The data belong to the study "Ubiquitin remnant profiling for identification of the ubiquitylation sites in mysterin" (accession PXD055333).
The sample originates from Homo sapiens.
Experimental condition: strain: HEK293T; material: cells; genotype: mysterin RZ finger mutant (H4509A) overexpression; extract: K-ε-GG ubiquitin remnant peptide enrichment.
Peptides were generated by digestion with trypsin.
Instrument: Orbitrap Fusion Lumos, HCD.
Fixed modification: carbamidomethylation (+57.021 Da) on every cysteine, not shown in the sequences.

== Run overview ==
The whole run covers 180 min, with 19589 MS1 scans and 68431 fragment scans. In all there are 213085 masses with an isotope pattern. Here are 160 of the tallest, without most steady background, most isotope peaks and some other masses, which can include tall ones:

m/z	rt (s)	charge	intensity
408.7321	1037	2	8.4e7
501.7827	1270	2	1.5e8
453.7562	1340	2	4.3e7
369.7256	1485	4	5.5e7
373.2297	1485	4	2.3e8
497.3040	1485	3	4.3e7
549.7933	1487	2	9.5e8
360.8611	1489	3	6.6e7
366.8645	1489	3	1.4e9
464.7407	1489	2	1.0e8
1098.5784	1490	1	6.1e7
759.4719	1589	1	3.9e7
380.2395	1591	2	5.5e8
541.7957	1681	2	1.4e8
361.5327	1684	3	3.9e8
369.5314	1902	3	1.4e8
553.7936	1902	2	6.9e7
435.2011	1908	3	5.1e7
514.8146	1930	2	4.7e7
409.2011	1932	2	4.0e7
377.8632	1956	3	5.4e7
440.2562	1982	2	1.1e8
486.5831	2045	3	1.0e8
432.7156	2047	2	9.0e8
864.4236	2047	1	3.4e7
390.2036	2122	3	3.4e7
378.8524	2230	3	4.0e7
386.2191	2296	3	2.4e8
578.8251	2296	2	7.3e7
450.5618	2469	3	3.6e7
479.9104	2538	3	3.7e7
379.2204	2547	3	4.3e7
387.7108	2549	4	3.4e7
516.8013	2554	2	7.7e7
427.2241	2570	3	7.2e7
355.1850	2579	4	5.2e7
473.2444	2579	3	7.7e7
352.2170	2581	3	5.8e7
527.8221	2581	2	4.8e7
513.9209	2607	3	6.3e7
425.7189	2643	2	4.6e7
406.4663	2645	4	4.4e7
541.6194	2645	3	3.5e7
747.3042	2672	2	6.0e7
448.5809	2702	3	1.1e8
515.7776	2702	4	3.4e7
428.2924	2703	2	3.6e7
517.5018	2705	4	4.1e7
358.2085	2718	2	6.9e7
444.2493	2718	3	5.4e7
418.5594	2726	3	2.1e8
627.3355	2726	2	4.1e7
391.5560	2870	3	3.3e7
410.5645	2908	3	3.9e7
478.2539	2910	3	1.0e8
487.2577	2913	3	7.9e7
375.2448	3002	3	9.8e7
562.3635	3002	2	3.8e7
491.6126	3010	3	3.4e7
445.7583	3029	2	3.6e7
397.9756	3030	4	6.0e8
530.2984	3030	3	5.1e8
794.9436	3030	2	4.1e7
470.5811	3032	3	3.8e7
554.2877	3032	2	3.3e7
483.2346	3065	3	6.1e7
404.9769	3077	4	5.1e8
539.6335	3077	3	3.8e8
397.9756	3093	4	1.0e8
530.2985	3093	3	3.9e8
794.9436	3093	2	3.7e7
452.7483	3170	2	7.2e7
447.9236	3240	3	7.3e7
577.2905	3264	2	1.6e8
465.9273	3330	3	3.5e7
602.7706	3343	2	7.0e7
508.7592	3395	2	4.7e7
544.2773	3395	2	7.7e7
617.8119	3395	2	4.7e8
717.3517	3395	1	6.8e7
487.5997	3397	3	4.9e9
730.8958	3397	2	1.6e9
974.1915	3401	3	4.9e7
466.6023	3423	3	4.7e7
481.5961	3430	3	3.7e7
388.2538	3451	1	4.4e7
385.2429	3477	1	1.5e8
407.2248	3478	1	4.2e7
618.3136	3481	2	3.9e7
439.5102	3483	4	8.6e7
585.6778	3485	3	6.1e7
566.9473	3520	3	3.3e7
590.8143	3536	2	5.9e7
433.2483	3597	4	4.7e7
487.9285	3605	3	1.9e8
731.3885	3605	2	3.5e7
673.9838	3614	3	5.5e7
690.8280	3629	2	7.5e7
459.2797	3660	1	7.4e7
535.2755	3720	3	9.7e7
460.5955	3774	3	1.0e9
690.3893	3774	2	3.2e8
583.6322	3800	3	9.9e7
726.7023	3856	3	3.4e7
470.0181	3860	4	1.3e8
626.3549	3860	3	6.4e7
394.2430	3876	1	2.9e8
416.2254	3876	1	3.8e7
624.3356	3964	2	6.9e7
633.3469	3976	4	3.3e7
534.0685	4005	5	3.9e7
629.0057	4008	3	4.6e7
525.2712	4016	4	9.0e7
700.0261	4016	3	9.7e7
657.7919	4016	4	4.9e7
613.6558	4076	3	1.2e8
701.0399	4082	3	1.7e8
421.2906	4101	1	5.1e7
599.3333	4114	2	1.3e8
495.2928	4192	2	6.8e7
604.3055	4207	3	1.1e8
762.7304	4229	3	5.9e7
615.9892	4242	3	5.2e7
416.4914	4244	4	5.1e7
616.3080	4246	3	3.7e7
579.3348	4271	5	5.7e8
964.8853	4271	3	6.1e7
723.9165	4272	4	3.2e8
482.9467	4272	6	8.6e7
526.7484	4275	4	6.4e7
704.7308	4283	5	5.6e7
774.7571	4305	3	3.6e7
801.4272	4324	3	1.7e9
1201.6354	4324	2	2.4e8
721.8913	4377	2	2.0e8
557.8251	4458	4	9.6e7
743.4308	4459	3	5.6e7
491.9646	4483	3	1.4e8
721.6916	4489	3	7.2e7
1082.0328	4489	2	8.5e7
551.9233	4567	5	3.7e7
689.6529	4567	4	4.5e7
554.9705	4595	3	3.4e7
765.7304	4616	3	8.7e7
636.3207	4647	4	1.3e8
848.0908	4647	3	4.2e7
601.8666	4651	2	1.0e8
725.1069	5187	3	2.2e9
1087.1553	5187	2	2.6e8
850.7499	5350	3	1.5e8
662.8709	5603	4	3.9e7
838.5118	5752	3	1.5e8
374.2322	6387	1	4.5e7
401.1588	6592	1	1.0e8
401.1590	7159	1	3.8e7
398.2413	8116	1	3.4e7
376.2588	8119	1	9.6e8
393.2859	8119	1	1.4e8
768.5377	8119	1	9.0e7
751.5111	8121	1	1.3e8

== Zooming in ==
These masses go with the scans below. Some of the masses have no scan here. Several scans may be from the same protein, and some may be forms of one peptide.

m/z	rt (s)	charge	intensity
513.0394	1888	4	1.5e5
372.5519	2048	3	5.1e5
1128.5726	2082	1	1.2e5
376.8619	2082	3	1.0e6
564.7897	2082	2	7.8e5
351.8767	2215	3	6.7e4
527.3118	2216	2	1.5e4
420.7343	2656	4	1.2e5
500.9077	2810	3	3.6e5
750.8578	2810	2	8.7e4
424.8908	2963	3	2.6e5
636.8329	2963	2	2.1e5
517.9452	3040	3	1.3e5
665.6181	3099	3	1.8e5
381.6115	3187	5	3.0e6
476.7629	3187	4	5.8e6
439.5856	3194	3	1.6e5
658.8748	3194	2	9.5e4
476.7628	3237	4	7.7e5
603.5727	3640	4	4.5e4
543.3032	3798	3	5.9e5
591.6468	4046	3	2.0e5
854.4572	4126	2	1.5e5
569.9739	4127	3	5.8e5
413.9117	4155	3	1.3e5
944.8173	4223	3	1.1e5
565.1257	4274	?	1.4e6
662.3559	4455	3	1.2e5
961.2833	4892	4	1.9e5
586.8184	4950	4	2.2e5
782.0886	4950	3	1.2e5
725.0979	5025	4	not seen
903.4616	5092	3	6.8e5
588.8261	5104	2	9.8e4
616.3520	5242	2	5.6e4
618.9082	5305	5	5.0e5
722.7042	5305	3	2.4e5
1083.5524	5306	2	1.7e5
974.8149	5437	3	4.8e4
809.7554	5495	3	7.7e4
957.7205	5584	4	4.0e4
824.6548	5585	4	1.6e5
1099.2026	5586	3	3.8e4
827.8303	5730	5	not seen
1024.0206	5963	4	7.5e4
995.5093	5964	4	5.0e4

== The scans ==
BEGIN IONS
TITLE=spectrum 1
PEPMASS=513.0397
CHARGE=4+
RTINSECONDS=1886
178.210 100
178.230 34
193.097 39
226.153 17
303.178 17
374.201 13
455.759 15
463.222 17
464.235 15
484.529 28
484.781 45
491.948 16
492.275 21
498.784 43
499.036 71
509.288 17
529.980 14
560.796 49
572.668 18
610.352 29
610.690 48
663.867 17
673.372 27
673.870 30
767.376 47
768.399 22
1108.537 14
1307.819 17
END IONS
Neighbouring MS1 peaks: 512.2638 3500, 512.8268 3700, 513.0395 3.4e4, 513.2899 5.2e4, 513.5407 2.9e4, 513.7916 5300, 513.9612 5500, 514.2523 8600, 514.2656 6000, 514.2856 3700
Peak identities:
* 193.097 = a2
* 303.178 = y2
* 374.201 = y9+++
* 463.222 = b3
* 491.948 = y12+++
* 498.784 = y15++++
* 499.036 = y15++++ iso1
* 560.796 = y9++
* 610.352 = y14+++
* 610.690 = y14+++ iso1
* 673.372 = y11++
* 673.870 = y11++ iso1
* 767.376 = y6
Top hit: GYK[GG]IKPKPQKPTHEQR
Conf.: moderate
Competing matches: GYKIK[GG]PKPQKPTHEQR (very low)
From: Insulin receptor substrate 4 (IRS4, O14654)

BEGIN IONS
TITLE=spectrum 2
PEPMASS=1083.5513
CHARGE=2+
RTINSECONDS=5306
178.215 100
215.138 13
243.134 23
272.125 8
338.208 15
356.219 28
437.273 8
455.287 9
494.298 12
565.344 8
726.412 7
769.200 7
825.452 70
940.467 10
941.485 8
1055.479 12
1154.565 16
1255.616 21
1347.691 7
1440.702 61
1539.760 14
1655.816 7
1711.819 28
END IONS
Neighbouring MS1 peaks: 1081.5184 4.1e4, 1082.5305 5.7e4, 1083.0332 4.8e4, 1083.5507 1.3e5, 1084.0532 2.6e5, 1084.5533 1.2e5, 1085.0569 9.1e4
Peak identities:
* 215.138 = a2
* 243.134 = b2
* 272.125 = internal VGD
* 338.208 = b3-H2O
* 356.219 = b3
* 437.273 = b4-H2O
* 455.287 = b4
* 494.298 = y4
* 726.412 = b7
* 825.452 = y7
* 940.467 = y8
* 1154.565 = y10
* 1255.616 = y11
* 1440.702 = y13
* 1539.760 = y14
* 1711.819 = y16
Top hit: EILVGDVGQTVDDPYATFVK
Conf.: very high
From: Cofilin-1 (CFL1, P23528)

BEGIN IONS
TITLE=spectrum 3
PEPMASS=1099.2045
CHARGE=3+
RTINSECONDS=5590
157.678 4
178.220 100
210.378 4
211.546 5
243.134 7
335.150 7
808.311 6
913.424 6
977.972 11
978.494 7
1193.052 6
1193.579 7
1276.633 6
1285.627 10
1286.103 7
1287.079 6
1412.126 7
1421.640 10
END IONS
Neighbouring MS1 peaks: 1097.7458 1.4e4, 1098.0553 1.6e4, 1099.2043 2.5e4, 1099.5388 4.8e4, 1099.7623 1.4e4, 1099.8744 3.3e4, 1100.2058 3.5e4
Peak identities:
* 243.134 = b2
* 335.150 = y2
* 977.972 = y15++
* 1193.052 = y19++
* 1276.633 = y9
* 1285.627 = y21++
Top hit: EILVGDVGQTVDDPYATFVK[GG]MLPDKDCR
Conf.: very low
Competing matches: EILVGDVGQTVDDPYATFVKMLPDK[GG]DCR (very low)
From: Cofilin-1 (CFL1, P23528), if the peptide is right

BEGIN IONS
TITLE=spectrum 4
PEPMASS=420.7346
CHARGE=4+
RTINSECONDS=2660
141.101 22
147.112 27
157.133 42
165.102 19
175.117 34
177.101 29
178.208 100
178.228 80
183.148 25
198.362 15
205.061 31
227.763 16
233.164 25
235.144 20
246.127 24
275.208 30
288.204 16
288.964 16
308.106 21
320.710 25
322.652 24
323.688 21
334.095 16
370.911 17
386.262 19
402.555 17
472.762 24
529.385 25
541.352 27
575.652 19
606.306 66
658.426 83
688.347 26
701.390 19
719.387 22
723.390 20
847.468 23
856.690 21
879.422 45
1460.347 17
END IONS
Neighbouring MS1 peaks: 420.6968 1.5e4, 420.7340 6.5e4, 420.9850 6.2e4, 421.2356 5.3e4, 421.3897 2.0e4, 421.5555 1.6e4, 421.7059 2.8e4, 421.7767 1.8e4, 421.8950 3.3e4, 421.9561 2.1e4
Peak identities:
* 147.112 = y1
* 275.208 = y2
* 472.762 = b7-NH3++
* 541.352 = b4
* 606.306 = y5
* 701.390 = y6-H2O
* 719.387 = y6
* 879.422 = y7
Top hit: K[GG]KAVLFCLSEDKK
Conf.: moderate
Competing matches: KK[GG]AVLFCLSEDKK (very low)
From: Cofilin-1 (CFL1, P23528)

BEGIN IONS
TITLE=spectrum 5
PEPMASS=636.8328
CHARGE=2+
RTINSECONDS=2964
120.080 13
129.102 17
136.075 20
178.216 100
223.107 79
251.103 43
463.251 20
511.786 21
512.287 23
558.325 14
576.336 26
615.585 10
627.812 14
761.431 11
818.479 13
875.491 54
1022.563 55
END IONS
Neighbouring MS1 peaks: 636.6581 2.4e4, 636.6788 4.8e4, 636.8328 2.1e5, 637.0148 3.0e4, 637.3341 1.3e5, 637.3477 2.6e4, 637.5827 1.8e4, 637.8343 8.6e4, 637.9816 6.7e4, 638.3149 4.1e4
Peak identities:
* 120.080 = immonium F
* 129.102 = y1-H2O
* 136.075 = immonium Y
* 223.107 = a2
* 251.103 = b2
* 463.251 = y4
* 511.786 = y8++
* 512.287 = y8++ iso1
* 558.325 = y5-H2O
* 576.336 = y5
* 818.479 = y6
* 875.491 = y7
* 1022.563 = y8
Top hit: SYFGK[GG]LTQSK
Conf.: very high
From: Insulin receptor substrate 4 (IRS4, O14654)

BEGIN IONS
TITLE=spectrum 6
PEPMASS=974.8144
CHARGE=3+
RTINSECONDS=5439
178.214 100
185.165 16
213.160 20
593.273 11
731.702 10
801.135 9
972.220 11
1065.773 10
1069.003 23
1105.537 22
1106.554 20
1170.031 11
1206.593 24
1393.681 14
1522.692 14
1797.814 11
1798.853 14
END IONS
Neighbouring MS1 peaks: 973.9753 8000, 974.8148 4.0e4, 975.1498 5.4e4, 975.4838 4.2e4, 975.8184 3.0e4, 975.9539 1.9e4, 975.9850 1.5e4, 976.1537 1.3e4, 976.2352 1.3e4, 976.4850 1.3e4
Peak identities:
* 185.165 = a2
* 213.160 = b2
* 593.273 = y5
* 1069.003 = y17++
* 1105.537 = y9
* 1206.593 = y10
* 1797.814 = y14
Top hit: IVASTLSNPELFEEWTGNVK[GG]TMADR
Conf.: high
From: Aspartate aminotransferase, cytoplasmic (GOT1, P17174)

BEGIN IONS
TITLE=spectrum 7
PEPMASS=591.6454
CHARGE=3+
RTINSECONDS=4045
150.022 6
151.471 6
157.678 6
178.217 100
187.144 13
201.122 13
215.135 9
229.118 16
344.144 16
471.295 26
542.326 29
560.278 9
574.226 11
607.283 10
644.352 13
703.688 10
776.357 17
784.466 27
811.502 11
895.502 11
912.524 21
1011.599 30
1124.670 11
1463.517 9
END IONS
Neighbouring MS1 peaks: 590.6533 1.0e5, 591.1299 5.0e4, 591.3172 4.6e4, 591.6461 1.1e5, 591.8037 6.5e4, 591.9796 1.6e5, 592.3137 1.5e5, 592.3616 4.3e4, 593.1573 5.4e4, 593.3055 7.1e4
Peak identities:
* 201.122 = a2
* 229.118 = b2
* 344.144 = b3
* 471.295 = y4
* 542.326 = y5
* 784.466 = y6
* 895.502 = y7-NH3
* 912.524 = y7
* 1011.599 = y8
* 1124.670 = y9
Top hit: LDDMSSIVQK[GG]APNLK
Conf.: very high
From: Nuclear RNA export factor 1 (NXF1, Q9UBU9)

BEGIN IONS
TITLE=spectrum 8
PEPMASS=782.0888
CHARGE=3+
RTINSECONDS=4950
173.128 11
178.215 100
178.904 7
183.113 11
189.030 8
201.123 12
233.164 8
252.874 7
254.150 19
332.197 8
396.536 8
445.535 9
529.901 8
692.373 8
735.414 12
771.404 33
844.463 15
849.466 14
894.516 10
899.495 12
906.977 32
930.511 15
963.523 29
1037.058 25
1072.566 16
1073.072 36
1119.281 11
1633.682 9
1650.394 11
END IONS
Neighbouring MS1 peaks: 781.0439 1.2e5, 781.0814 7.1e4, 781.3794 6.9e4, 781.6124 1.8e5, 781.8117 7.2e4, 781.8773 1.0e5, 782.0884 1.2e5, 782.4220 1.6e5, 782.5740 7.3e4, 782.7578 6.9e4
Peak identities:
* 173.128 = a2
* 183.113 = b2-H2O
* 201.123 = b2
* 254.150 = b3-H2O
* 332.197 = internal AFL
* 735.414 = y12++
* 771.404 = y7
* 849.466 = y14++
* 899.495 = y8
* 906.977 = y15++
* 963.523 = y16++
* 1037.058 = y17++
* 1072.566 = y18++
* 1073.072 = y18++ iso1
Top hit: VTAFLDDLSQK[GG]LKPLGEAER
Conf.: high
From: Neurolysin, mitochondrial (NLN, Q9BYT8)

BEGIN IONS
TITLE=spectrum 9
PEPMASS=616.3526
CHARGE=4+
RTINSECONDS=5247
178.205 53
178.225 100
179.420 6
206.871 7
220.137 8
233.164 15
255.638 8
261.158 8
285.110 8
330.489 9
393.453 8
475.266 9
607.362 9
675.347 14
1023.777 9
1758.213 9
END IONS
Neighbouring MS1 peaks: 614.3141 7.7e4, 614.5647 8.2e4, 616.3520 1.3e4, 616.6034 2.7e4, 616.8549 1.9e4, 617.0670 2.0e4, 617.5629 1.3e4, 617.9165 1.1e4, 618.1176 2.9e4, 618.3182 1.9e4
Peak identities:
* 233.164 = a2
* 261.158 = b2
* 475.266 = y4
* 675.347 = y6
Top hit: FILDNLK[GG]PHLVAALKEAAQTR
Conf.: very low
Competing matches: FILDNLKPHLVAALK[GG]EAAQTR (very low)
From: Sacsin (SACS, Q9NZJ4), if the peptide is right

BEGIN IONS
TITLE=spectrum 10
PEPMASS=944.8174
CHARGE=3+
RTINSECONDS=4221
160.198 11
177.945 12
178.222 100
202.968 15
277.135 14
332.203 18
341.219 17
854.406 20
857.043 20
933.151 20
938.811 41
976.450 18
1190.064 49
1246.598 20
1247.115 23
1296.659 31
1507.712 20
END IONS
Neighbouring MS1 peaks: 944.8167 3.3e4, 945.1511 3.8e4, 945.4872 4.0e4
Peak identities:
* 341.219 = b3
* 854.406 = y8
* 938.811 = prec-H2O+++
* 1190.064 = y21++
* 1246.598 = y22++
* 1507.712 = y14
Top hit: QIVLSK[GG]VDQSLHTNTSLDAASEYAK
Conf.: low
From: Neurolysin, mitochondrial (NLN, Q9BYT8), if the peptide is right

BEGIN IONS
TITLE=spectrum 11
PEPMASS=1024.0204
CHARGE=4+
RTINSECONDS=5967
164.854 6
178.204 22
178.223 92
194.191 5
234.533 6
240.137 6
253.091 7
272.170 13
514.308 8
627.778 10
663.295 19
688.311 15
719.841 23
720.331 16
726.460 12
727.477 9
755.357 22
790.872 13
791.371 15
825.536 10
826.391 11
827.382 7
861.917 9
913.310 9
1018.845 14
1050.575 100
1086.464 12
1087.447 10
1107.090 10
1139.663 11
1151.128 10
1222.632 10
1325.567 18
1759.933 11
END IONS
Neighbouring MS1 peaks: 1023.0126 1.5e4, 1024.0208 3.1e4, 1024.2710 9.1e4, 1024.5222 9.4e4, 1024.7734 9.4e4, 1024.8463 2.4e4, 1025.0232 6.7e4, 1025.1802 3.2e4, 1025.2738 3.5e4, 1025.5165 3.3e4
Peak identities:
* 272.170 = y2
* 514.308 = y3
* 688.311 = b7
* 726.460 = y5
* 825.536 = y6
* 1050.575 = y15++
* 1086.464 = b11
* 1139.663 = y8
* 1325.567 = b14
Top hit: CGTLGAQPDGEPAALAAAAAAEPPFYK[GG]DVWQVIVK[GG]PR
Conf.: low
From: Insulin receptor substrate 4 (IRS4, O14654), if the peptide is right

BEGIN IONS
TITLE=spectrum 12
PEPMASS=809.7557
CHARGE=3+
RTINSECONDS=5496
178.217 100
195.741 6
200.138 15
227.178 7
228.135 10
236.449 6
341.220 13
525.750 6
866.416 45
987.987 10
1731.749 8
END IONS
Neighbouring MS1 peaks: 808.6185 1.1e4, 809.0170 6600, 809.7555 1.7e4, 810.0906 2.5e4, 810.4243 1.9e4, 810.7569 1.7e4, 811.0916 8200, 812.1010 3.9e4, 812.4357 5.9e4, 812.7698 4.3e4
Peak identities:
* 200.138 = a2
* 228.135 = b2
* 341.220 = b3
* 866.416 = y16++
Top hit: NLILK[GG]PGGSLDGMDMLHNFLK
Conf.: low
From: Neurolysin, mitochondrial (NLN, Q9BYT8), if the peptide is right

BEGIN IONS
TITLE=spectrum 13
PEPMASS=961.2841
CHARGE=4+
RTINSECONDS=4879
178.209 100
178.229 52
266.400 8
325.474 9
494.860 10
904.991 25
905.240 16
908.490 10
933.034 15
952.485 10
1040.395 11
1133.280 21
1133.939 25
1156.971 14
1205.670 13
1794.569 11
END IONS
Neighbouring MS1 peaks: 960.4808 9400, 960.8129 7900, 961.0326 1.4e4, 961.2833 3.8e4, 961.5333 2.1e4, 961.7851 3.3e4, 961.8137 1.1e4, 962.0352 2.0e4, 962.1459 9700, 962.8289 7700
Peak identities: nothing assigned
Top hit: no confident match

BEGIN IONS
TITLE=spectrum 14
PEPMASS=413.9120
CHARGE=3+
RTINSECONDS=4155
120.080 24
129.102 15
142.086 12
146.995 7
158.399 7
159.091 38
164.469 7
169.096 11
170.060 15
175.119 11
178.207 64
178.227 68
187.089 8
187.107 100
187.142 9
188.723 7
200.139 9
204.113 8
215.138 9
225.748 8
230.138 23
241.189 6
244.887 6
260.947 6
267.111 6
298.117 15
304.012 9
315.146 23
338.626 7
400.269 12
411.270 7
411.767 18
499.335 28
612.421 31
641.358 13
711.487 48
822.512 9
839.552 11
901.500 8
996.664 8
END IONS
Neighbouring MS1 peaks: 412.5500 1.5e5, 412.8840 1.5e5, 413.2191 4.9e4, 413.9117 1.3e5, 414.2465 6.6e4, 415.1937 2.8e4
Peak identities:
* 159.091 = immonium W
* 175.119 = y1
* 187.107 = a2
* 315.146 = internal WQ
* 400.269 = y3
* 411.767 = y7-NH3++
* 499.335 = y4
* 612.421 = y5
* 711.487 = y6
* 822.512 = y7-NH3
* 839.552 = y7
Top hit: DVWQVIVKPR
Conf.: very high
From: Insulin receptor substrate 4 (IRS4, O14654)

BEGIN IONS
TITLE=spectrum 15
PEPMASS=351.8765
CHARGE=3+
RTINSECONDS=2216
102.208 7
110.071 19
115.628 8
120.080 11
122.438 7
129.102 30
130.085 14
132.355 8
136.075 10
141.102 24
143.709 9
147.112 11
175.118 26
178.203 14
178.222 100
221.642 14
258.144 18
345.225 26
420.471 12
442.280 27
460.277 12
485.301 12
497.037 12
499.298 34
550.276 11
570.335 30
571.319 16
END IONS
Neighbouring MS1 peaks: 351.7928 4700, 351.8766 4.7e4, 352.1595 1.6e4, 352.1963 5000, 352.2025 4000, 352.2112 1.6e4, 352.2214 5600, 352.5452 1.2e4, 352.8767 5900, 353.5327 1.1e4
Peak identities:
* 175.118 = y1
* 221.642 = y4++
* 345.225 = y3
* 442.280 = y4
* 499.298 = y5
* 570.335 = y6
Top hit: LQK[GG]AGPGLR
Conf.: very high
From: Methyltransferase-like protein 25B (METTL25B, Q96FB5)

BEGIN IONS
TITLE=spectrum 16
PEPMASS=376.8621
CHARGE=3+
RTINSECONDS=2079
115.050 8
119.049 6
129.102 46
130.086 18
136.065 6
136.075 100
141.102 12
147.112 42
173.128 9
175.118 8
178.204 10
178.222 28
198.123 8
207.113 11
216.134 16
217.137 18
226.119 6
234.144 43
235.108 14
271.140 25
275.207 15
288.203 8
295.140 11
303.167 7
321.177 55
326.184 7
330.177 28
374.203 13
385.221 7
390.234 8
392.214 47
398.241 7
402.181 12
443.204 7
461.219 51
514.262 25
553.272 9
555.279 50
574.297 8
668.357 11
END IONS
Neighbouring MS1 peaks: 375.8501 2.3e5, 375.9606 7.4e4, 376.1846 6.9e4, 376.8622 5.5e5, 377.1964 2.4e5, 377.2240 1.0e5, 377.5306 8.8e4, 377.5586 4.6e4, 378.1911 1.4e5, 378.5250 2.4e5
Peak identities:
* 129.102 = y1-H2O
* 130.086 = y1-NH3
* 136.075 = immonium Y
* 147.112 = y1
* 207.113 = internal YA-CO
* 216.134 = y2-H2O
* 234.144 = y2
* 235.108 = internal YA
* 303.167 = y3-H2O
* 321.177 = y3
* 330.177 = b2
* 374.203 = y4-H2O
* 392.214 = y4
* 443.204 = b3-H2O
* 461.219 = b3
* 555.279 = y5
* 574.297 = b4
* 668.357 = y6
Top hit: SK[GG]MIYASSK
Conf.: very high
From: Cofilin-1 (CFL1, P23528) (or a close relative)

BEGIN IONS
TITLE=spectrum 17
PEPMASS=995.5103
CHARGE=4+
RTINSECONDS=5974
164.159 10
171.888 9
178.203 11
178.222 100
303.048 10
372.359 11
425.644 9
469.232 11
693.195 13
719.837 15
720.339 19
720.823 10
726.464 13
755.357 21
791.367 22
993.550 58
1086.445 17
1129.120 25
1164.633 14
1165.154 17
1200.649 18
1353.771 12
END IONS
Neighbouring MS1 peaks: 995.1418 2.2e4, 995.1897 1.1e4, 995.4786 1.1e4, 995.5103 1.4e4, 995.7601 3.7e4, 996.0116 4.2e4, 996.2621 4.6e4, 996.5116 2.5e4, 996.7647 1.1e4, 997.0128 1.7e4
Peak identities:
* 726.464 = y5
* 993.550 = y15++
* 1086.445 = b11
* 1129.120 = y18++
* 1164.633 = y19++
* 1353.771 = y10
Top hit: CGTLGAQPDGEPAALAAAAAAEPPFYKDVWQVIVK[GG]PR
Conf.: low
From: Insulin receptor substrate 4 (IRS4, O14654), if the peptide is right

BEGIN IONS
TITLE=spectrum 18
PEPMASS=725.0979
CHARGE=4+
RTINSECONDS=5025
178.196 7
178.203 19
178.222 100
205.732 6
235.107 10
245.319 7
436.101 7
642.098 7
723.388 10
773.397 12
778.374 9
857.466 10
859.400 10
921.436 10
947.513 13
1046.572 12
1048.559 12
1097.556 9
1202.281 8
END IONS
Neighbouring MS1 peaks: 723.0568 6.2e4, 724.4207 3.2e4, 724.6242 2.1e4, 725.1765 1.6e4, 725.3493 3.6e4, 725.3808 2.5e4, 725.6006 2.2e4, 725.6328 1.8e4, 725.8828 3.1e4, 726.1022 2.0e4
Peak identities: nothing assigned
Top hit: unidentified

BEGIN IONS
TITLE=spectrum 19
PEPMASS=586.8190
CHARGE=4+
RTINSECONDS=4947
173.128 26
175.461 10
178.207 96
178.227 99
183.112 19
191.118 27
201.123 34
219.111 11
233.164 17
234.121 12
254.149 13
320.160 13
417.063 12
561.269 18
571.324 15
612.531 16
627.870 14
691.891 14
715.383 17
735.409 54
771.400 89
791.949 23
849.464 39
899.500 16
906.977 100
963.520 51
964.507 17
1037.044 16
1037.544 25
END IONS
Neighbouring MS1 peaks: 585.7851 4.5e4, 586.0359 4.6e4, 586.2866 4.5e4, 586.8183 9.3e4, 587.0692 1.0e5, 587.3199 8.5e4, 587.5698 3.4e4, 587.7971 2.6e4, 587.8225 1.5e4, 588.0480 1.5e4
Same neutral mass as scan 8, in a different charge state and at about the same time. The peaks in common include that scan's b2, y7, y8, y12++, y14++, y15++, y16++ and y17++.
Peak identities:
* 173.128 = a2
* 183.112 = b2-H2O
* 191.118 = internal AF-CO
* 201.123 = b2
* 219.111 = internal AF
* 254.149 = b3-H2O
* 320.160 = internal TAF
* 561.269 = y5
* 571.324 = internal LSQK[GG]
* 627.870 = y10++
* 691.891 = y11++
* 715.383 = y18+++
* 735.409 = y12++
* 771.400 = y7
* 791.949 = y13++
* 849.464 = y14++
* 899.500 = y8
* 906.977 = y15++
* 963.520 = y16++
* 1037.044 = y17++
* 1037.544 = y17++ iso1
Top hit: VTAFLDDLSQK[GG]LKPLGEAER
Conf.: high
From: Neurolysin, mitochondrial (NLN, Q9BYT8)

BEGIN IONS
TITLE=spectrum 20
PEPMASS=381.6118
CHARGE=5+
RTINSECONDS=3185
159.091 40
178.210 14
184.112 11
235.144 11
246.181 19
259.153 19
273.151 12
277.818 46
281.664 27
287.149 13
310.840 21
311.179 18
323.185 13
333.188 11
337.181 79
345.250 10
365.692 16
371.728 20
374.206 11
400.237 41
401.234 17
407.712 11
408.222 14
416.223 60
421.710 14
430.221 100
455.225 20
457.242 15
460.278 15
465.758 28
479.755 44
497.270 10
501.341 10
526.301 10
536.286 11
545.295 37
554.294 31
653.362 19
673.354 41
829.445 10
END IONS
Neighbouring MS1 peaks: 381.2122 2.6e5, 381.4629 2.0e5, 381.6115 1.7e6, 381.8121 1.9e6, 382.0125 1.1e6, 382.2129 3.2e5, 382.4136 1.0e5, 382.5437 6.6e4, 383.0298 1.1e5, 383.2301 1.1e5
Peak identities:
* 273.151 = y4++
* 337.181 = y5++
* 365.692 = y6++
* 545.295 = y4
* 673.354 = y5
* 829.445 = y7
Top hit: LFLEMLEAKVGQEQLR
Conf.: high
From: Isoform 1 of Steroid hormone receptor ERR2 (ESRRB, O95718-1)

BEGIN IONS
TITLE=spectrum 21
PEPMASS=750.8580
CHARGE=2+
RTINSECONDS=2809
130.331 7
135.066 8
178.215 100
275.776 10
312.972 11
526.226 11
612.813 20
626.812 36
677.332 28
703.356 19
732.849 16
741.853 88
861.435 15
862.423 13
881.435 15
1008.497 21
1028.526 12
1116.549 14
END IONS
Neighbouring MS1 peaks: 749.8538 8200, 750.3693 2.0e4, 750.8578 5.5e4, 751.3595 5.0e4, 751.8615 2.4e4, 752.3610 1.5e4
Peak identities:
* 526.226 = b4
* 626.812 = b9++
* 677.332 = b10++
* 741.853 = prec-H2O++
* 862.423 = y6
* 881.435 = b6
* 1028.526 = b7
Top hit: [Gln->pyro-Glu]-QREEIK[GG]FSHTE
Conf.: very high
From: Lysosomal dipeptide transporter MFSD1 (MFSD1, Q9H3U5)

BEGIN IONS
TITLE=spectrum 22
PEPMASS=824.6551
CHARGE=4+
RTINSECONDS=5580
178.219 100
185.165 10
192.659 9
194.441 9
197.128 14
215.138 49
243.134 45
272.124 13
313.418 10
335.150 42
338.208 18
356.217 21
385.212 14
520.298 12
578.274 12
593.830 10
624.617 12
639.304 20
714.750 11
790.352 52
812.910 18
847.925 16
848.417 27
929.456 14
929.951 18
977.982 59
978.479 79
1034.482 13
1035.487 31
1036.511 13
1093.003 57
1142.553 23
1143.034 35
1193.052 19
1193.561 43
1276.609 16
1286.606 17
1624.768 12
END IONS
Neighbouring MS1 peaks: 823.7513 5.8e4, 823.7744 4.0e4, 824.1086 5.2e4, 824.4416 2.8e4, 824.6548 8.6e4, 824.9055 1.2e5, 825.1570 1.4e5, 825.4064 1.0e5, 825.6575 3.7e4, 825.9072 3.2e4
Peak identities:
* 215.138 = a2
* 243.134 = b2
* 272.124 = internal VGD
* 335.150 = y2
* 338.208 = b3-H2O
* 356.217 = b3
* 385.212 = internal LVGD
* 578.274 = y4
* 790.352 = y6
* 847.925 = y13++
* 929.456 = y14++
* 929.951 = y14++ iso1
* 977.982 = y15++
* 978.479 = y15++ iso1
* 1034.482 = y8
* 1035.487 = y16++
* 1093.003 = y17++
* 1142.553 = y18++
* 1193.052 = y19++
* 1193.561 = y19++ iso1
* 1276.609 = y9
Top hit: EILVGDVGQTVDDPYATFVK[GG]MLPDKDCR
Conf.: very high
From: Cofilin-1 (CFL1, P23528)

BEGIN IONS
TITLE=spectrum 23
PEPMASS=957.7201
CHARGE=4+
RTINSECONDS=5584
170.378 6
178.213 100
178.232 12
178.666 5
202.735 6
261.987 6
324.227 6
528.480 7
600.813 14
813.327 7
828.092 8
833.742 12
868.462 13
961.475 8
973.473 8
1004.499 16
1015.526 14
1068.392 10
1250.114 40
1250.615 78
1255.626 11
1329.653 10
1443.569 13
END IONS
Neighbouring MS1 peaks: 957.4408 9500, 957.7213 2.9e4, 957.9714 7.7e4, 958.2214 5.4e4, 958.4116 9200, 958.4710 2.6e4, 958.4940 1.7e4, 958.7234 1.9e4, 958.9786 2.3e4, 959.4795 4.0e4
Peak identities:
* 324.227 = b3
* 833.742 = y21+++
* 868.462 = b8
* 1015.526 = b9
* 1250.114 = y21++
* 1250.615 = y21++ iso1
* 1329.653 = b12
Top hit: IPLIVCGDFNAEPTEEVYK[GG]HFASSSLNLNSAYK
Conf.: low
Competing matches: IPLIVCGDFNAEPTEEVYKHFASSSLNLNSAYK[GG] (very low)
From: Nocturnin (NOCT, Q9UK39), if the peptide is right

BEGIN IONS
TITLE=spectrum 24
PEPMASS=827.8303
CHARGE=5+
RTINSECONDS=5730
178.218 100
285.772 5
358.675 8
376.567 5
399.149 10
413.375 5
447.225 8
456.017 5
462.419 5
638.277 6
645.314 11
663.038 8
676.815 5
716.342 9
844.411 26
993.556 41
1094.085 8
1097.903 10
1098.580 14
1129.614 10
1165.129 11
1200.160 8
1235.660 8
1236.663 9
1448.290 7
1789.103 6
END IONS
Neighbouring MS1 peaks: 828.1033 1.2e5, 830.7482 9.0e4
Peak identities:
* 358.675 = b7++
* 399.149 = internal PDGE
* 645.314 = b6
* 716.342 = b7
* 844.411 = b8
* 993.556 = y15++
* 1097.903 = y30+++
* 1200.160 = y20++
* 1235.660 = y21++
Top hit: RCGTLGAQPDGEPAALAAAAAAEPPFYK[GG]DVWQVIVKPR
Conf.: low
Competing matches: RCGTLGAQPDGEPAALAAAAAAEPPFYKDVWQVIVK[GG]PR (very low)
From: Insulin receptor substrate 4 (IRS4, O14654), if the peptide is right

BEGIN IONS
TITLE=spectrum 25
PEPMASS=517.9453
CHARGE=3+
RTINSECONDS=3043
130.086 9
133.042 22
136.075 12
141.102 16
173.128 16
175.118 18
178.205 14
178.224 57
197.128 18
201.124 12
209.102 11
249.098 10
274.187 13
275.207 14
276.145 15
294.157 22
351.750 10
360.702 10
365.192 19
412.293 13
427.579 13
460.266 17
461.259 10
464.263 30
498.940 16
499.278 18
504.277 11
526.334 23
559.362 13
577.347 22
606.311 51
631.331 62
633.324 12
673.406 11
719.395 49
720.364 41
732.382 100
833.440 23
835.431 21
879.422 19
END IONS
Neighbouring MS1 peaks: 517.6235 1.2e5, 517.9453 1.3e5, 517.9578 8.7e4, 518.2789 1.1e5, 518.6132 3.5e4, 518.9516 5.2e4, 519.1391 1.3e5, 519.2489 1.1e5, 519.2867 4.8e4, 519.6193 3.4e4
Peak identities:
* 130.086 = y1-NH3
* 133.042 = immonium C(cam)
* 141.102 = b3-H2O++
* 412.293 = b4
* 460.266 = b8++
* 504.277 = y3
* 559.362 = b5
* 633.324 = y4
* 719.395 = b6
* 720.364 = y5
* 833.440 = y6
Top hit: KAVLFCLSEDK[GG]K
Conf.: high
Competing matches: KAVLFCLSEDKK[GG] (very low)
From: Cofilin-1 (CFL1, P23528)

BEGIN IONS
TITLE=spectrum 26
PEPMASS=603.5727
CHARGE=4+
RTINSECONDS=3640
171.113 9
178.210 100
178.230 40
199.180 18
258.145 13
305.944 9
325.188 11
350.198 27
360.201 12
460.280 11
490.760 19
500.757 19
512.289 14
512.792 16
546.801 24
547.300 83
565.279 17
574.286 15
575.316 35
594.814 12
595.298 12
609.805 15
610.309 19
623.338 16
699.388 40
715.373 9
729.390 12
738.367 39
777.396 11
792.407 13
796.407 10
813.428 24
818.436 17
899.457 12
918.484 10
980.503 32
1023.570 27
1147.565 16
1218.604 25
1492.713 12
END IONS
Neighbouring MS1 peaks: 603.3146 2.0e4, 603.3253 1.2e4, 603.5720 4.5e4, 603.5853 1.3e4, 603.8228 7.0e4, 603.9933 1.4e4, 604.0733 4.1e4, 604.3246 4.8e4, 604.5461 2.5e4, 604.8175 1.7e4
Peak identities:
* 171.113 = b2
* 325.188 = internal PLN
* 350.198 = y5++
* 360.201 = y3
* 512.289 = y8++
* 512.792 = y8++ iso1
* 594.814 = b11++
* 699.388 = y5
* 715.373 = y18+++
* 796.407 = y6-NH3
* 813.428 = y6
* 1023.570 = y8
Top hit: VAPEEHPTLLTEAPLNPK[GG]ANR
Conf.: high
From: Actin, alpha cardiac muscle 1 (ACTC1, P68032) (or a close relative)

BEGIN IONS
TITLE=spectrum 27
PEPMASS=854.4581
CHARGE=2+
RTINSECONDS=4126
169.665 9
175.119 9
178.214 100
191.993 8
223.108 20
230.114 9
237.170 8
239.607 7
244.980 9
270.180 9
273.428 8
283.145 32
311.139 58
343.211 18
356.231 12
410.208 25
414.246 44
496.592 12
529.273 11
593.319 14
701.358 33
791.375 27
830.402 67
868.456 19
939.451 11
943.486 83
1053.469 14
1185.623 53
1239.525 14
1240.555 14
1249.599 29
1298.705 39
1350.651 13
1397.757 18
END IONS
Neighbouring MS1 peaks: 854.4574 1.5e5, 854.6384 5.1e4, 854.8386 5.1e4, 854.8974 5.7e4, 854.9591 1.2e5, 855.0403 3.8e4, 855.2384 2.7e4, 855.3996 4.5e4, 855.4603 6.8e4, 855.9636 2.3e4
Peak identities:
* 175.119 = y1
* 283.145 = a2
* 311.139 = b2
* 343.211 = y3
* 356.231 = internal LK[GG]
* 410.208 = b3
* 414.246 = y4
* 529.273 = y5
* 593.319 = y10++
* 701.358 = y7
* 830.402 = y8
* 943.486 = y9
* 1185.623 = y10
* 1298.705 = y11
Top hit: YFVLK[GG]LETADAPAR
Conf.: very high
From: Insulin receptor substrate 4 (IRS4, O14654)

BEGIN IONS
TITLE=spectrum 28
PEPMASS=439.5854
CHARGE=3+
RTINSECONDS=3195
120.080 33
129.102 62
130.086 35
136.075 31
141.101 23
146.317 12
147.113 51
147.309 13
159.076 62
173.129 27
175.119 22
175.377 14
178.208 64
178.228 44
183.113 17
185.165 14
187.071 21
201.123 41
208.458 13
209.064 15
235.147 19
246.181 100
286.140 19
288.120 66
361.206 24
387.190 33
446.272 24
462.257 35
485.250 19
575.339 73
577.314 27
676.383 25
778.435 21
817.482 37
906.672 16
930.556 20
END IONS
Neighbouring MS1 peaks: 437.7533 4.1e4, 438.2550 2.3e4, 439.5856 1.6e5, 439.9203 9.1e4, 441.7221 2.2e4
Peak identities:
* 129.102 = y1-H2O
* 130.086 = y1-NH3
* 147.113 = y1
* 159.076 = b2
* 187.071 = internal GE
* 246.181 = y2
* 286.140 = internal GEV
* 288.120 = b3
* 361.206 = y3
* 387.190 = b4
* 462.257 = y4
* 575.339 = y5
* 577.314 = b10-NH3++
* 817.482 = y6
* 930.556 = y7
Top hit: TGEVIK[GG]LTDVK
Conf.: very high
From: Lysosomal dipeptide transporter MFSD1 (MFSD1, Q9H3U5)

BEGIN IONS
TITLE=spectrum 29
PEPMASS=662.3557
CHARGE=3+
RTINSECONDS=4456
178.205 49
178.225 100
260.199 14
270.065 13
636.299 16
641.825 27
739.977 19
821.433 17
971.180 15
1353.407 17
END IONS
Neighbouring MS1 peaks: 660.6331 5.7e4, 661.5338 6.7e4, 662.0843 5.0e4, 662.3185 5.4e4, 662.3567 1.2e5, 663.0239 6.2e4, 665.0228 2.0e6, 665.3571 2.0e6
Peak identities:
* 260.199 = y2
* 636.299 = b5
Top hit: DKTQYIFNNM[Oxidation]VLK[GG]LK
Conf.: low
From: Alpha-mannosidase 2 (MAN2A1, Q16706), if the peptide is right

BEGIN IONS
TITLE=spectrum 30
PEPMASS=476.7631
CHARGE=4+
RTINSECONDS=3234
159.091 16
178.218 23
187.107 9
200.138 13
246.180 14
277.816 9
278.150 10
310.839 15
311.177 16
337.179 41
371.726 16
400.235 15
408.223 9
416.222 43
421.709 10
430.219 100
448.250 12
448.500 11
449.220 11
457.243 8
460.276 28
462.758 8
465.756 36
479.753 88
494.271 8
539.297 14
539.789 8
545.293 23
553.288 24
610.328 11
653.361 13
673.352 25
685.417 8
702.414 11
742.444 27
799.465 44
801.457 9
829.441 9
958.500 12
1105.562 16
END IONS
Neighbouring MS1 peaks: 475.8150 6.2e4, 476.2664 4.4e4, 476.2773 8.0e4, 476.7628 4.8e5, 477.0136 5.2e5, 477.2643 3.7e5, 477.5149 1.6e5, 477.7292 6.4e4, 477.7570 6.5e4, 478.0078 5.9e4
Same neutral mass as scan 20, in a different charge state. Recurring here: scan 20's y4, y5, y5++ and y7.
Peak identities:
* 337.179 = y5++
* 545.293 = y4
* 673.352 = y5
* 829.441 = y7
Top hit: LFLEMLEAKVGQEQLR
Conf.: low
From: Isoform 1 of Steroid hormone receptor ERR2 (ESRRB, O95718-1), if the peptide is right

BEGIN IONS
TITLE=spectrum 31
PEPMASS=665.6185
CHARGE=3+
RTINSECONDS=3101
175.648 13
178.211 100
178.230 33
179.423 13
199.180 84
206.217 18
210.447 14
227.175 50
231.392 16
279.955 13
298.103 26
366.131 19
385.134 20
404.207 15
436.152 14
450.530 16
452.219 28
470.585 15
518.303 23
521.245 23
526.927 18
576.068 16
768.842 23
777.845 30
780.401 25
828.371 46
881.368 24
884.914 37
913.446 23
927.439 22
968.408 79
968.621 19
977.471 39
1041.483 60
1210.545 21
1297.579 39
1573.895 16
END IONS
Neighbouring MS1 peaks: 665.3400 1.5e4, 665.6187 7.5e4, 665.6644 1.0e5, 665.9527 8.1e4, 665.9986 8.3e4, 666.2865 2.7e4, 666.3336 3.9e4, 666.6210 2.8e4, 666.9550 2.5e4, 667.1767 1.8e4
Peak identities:
* 298.103 = b3-H2O
* 385.134 = b4-H2O
* 518.303 = y3
* 521.245 = y7++
* 780.401 = y5
* 927.439 = y6
* 1041.483 = y7
Top hit: EADSSSDYVNM[Oxidation]DFTK[GG]R
Conf.: high
From: Insulin receptor substrate 4 (IRS4, O14654)

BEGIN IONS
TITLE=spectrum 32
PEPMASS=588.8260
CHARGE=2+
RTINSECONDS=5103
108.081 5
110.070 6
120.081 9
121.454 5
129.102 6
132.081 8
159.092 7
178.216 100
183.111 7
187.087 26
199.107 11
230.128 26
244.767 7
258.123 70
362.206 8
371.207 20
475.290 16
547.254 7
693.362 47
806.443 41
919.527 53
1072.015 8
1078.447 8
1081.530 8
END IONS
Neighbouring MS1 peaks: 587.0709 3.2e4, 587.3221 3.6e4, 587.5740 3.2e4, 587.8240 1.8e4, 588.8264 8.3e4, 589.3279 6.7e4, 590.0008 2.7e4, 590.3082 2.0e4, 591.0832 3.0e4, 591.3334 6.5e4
Peak identities:
* 129.102 = y1-H2O
* 159.092 = immonium W
* 230.128 = a2
* 258.123 = b2
* 362.206 = y3
* 371.207 = b3
* 475.290 = y4
* 693.362 = y6
* 806.443 = y7
* 919.527 = y8
Top hit: AWLLSMIQSK
Conf.: very high
From: Nuclear RNA export factor 1 (NXF1, Q9UBU9)

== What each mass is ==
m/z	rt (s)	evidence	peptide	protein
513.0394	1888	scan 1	GYK[GG]IKPKPQKPTHEQR (site uncertain)	IRS4
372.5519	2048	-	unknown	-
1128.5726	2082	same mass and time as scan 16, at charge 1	SK[GG]MIYASSK	CFL1 (or a close relative)
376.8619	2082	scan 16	SK[GG]MIYASSK	CFL1 (or a close relative)
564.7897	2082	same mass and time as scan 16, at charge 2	SK[GG]MIYASSK	CFL1 (or a close relative)
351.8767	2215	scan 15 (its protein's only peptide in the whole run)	LQK[GG]AGPGLR	METTL25B (rests on one peptide)
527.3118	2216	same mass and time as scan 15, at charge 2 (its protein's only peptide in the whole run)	LQK[GG]AGPGLR	METTL25B (rests on one peptide)
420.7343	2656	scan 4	K[GG]KAVLFCLSEDKK (site uncertain)	CFL1
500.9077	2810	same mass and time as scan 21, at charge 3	[Gln->pyro-Glu]-QREEIK[GG]FSHTE	MFSD1
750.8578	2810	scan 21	[Gln->pyro-Glu]-QREEIK[GG]FSHTE	MFSD1
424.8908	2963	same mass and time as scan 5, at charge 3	SYFGK[GG]LTQSK	IRS4
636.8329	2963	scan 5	SYFGK[GG]LTQSK	IRS4
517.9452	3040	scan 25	KAVLFCLSEDK[GG]K (site uncertain)	CFL1
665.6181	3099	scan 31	EADSSSDYVNM[Oxidation]DFTK[GG]R	IRS4
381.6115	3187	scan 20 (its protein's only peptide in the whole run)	LFLEMLEAKVGQEQLR	ESRRB (rests on one peptide)
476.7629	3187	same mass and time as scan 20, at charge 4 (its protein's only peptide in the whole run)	LFLEMLEAKVGQEQLR	ESRRB (rests on one peptide)
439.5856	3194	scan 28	TGEVIK[GG]LTDVK	MFSD1
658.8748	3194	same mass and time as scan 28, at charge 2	TGEVIK[GG]LTDVK	MFSD1
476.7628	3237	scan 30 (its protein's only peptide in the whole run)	LFLEMLEAKVGQEQLR (uncertain)	ESRRB, if the peptide is right (rests on one peptide)
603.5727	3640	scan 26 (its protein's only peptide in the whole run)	VAPEEHPTLLTEAPLNPK[GG]ANR	ACTC1 (or a close relative) (rests on one peptide)
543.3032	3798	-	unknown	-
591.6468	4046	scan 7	LDDMSSIVQK[GG]APNLK	NXF1
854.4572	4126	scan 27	YFVLK[GG]LETADAPAR	IRS4
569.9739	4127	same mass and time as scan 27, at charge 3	YFVLK[GG]LETADAPAR	IRS4
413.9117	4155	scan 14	DVWQVIVKPR	IRS4
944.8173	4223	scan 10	QIVLSK[GG]VDQSLHTNTSLDAASEYAK (uncertain)	NLN, if the peptide is right
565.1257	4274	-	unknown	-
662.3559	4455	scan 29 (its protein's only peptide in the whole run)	DKTQYIFNNM[Oxidation]VLK[GG]LK (uncertain)	MAN2A1, if the peptide is right (rests on one peptide)
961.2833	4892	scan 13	unknown	-
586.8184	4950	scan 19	VTAFLDDLSQK[GG]LKPLGEAER	NLN
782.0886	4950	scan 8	VTAFLDDLSQK[GG]LKPLGEAER	NLN
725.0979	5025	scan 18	unknown	-
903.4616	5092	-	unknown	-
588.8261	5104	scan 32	AWLLSMIQSK	NXF1
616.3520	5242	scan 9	FILDNLK[GG]PHLVAALKEAAQTR (only a guess)	SACS, if the peptide is right
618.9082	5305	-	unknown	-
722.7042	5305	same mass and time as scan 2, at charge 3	EILVGDVGQTVDDPYATFVK	CFL1
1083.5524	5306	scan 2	EILVGDVGQTVDDPYATFVK	CFL1
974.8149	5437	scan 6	IVASTLSNPELFEEWTGNVK[GG]TMADR	GOT1
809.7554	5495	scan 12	NLILK[GG]PGGSLDGMDMLHNFLK (uncertain)	NLN, if the peptide is right
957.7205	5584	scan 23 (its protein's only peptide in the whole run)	IPLIVCGDFNAEPTEEVYK[GG]HFASSSLNLNSAYK (uncertain)	NOCT, if the peptide is right (rests on one peptide)
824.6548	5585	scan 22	EILVGDVGQTVDDPYATFVK[GG]MLPDKDCR	CFL1
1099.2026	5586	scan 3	EILVGDVGQTVDDPYATFVK[GG]MLPDKDCR (only a guess)	CFL1, if the peptide is right
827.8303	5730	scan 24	RCGTLGAQPDGEPAALAAAAAAEPPFYK[GG]DVWQVIVKPR (only a guess)	IRS4, if the peptide is right
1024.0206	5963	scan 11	CGTLGAQPDGEPAALAAAAAAEPPFYK[GG]DVWQVIVK[GG]PR (only a guess)	IRS4, if the peptide is right
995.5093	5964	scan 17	CGTLGAQPDGEPAALAAAAAAEPPFYKDVWQVIVK[GG]PR (uncertain)	IRS4, if the peptide is right

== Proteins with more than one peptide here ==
- Scans 1, 5, 14, 27 and 31: 5 peptides of Insulin receptor substrate 4 (IRS4, O14654). These scans cover residues 95-108, 233-242, 614-623 and 898-929 of its 1257 residues. Scans 11, 17 and 24 may belong here too.
- Scans 2, 4, 16, 22 and 25: 5 peptides of Cofilin-1 (CFL1, P23528). These scans cover residues 33-45, 54-81 and 113-121 of its 166 residues. 1 of the peptides could also come from a close relative. Scan 3 may belong here too.
- Scans 7 and 32: 2 peptides of Nuclear RNA export factor 1 (NXF1, Q9UBU9). These scans cover residues 133-142 and 280-294 of its 619 residues.
- Scans 21 and 28: 2 peptides of Lysosomal dipeptide transporter MFSD1 (MFSD1, Q9H3U5). These scans cover residues 250-260 and 455-465 of its 465 residues.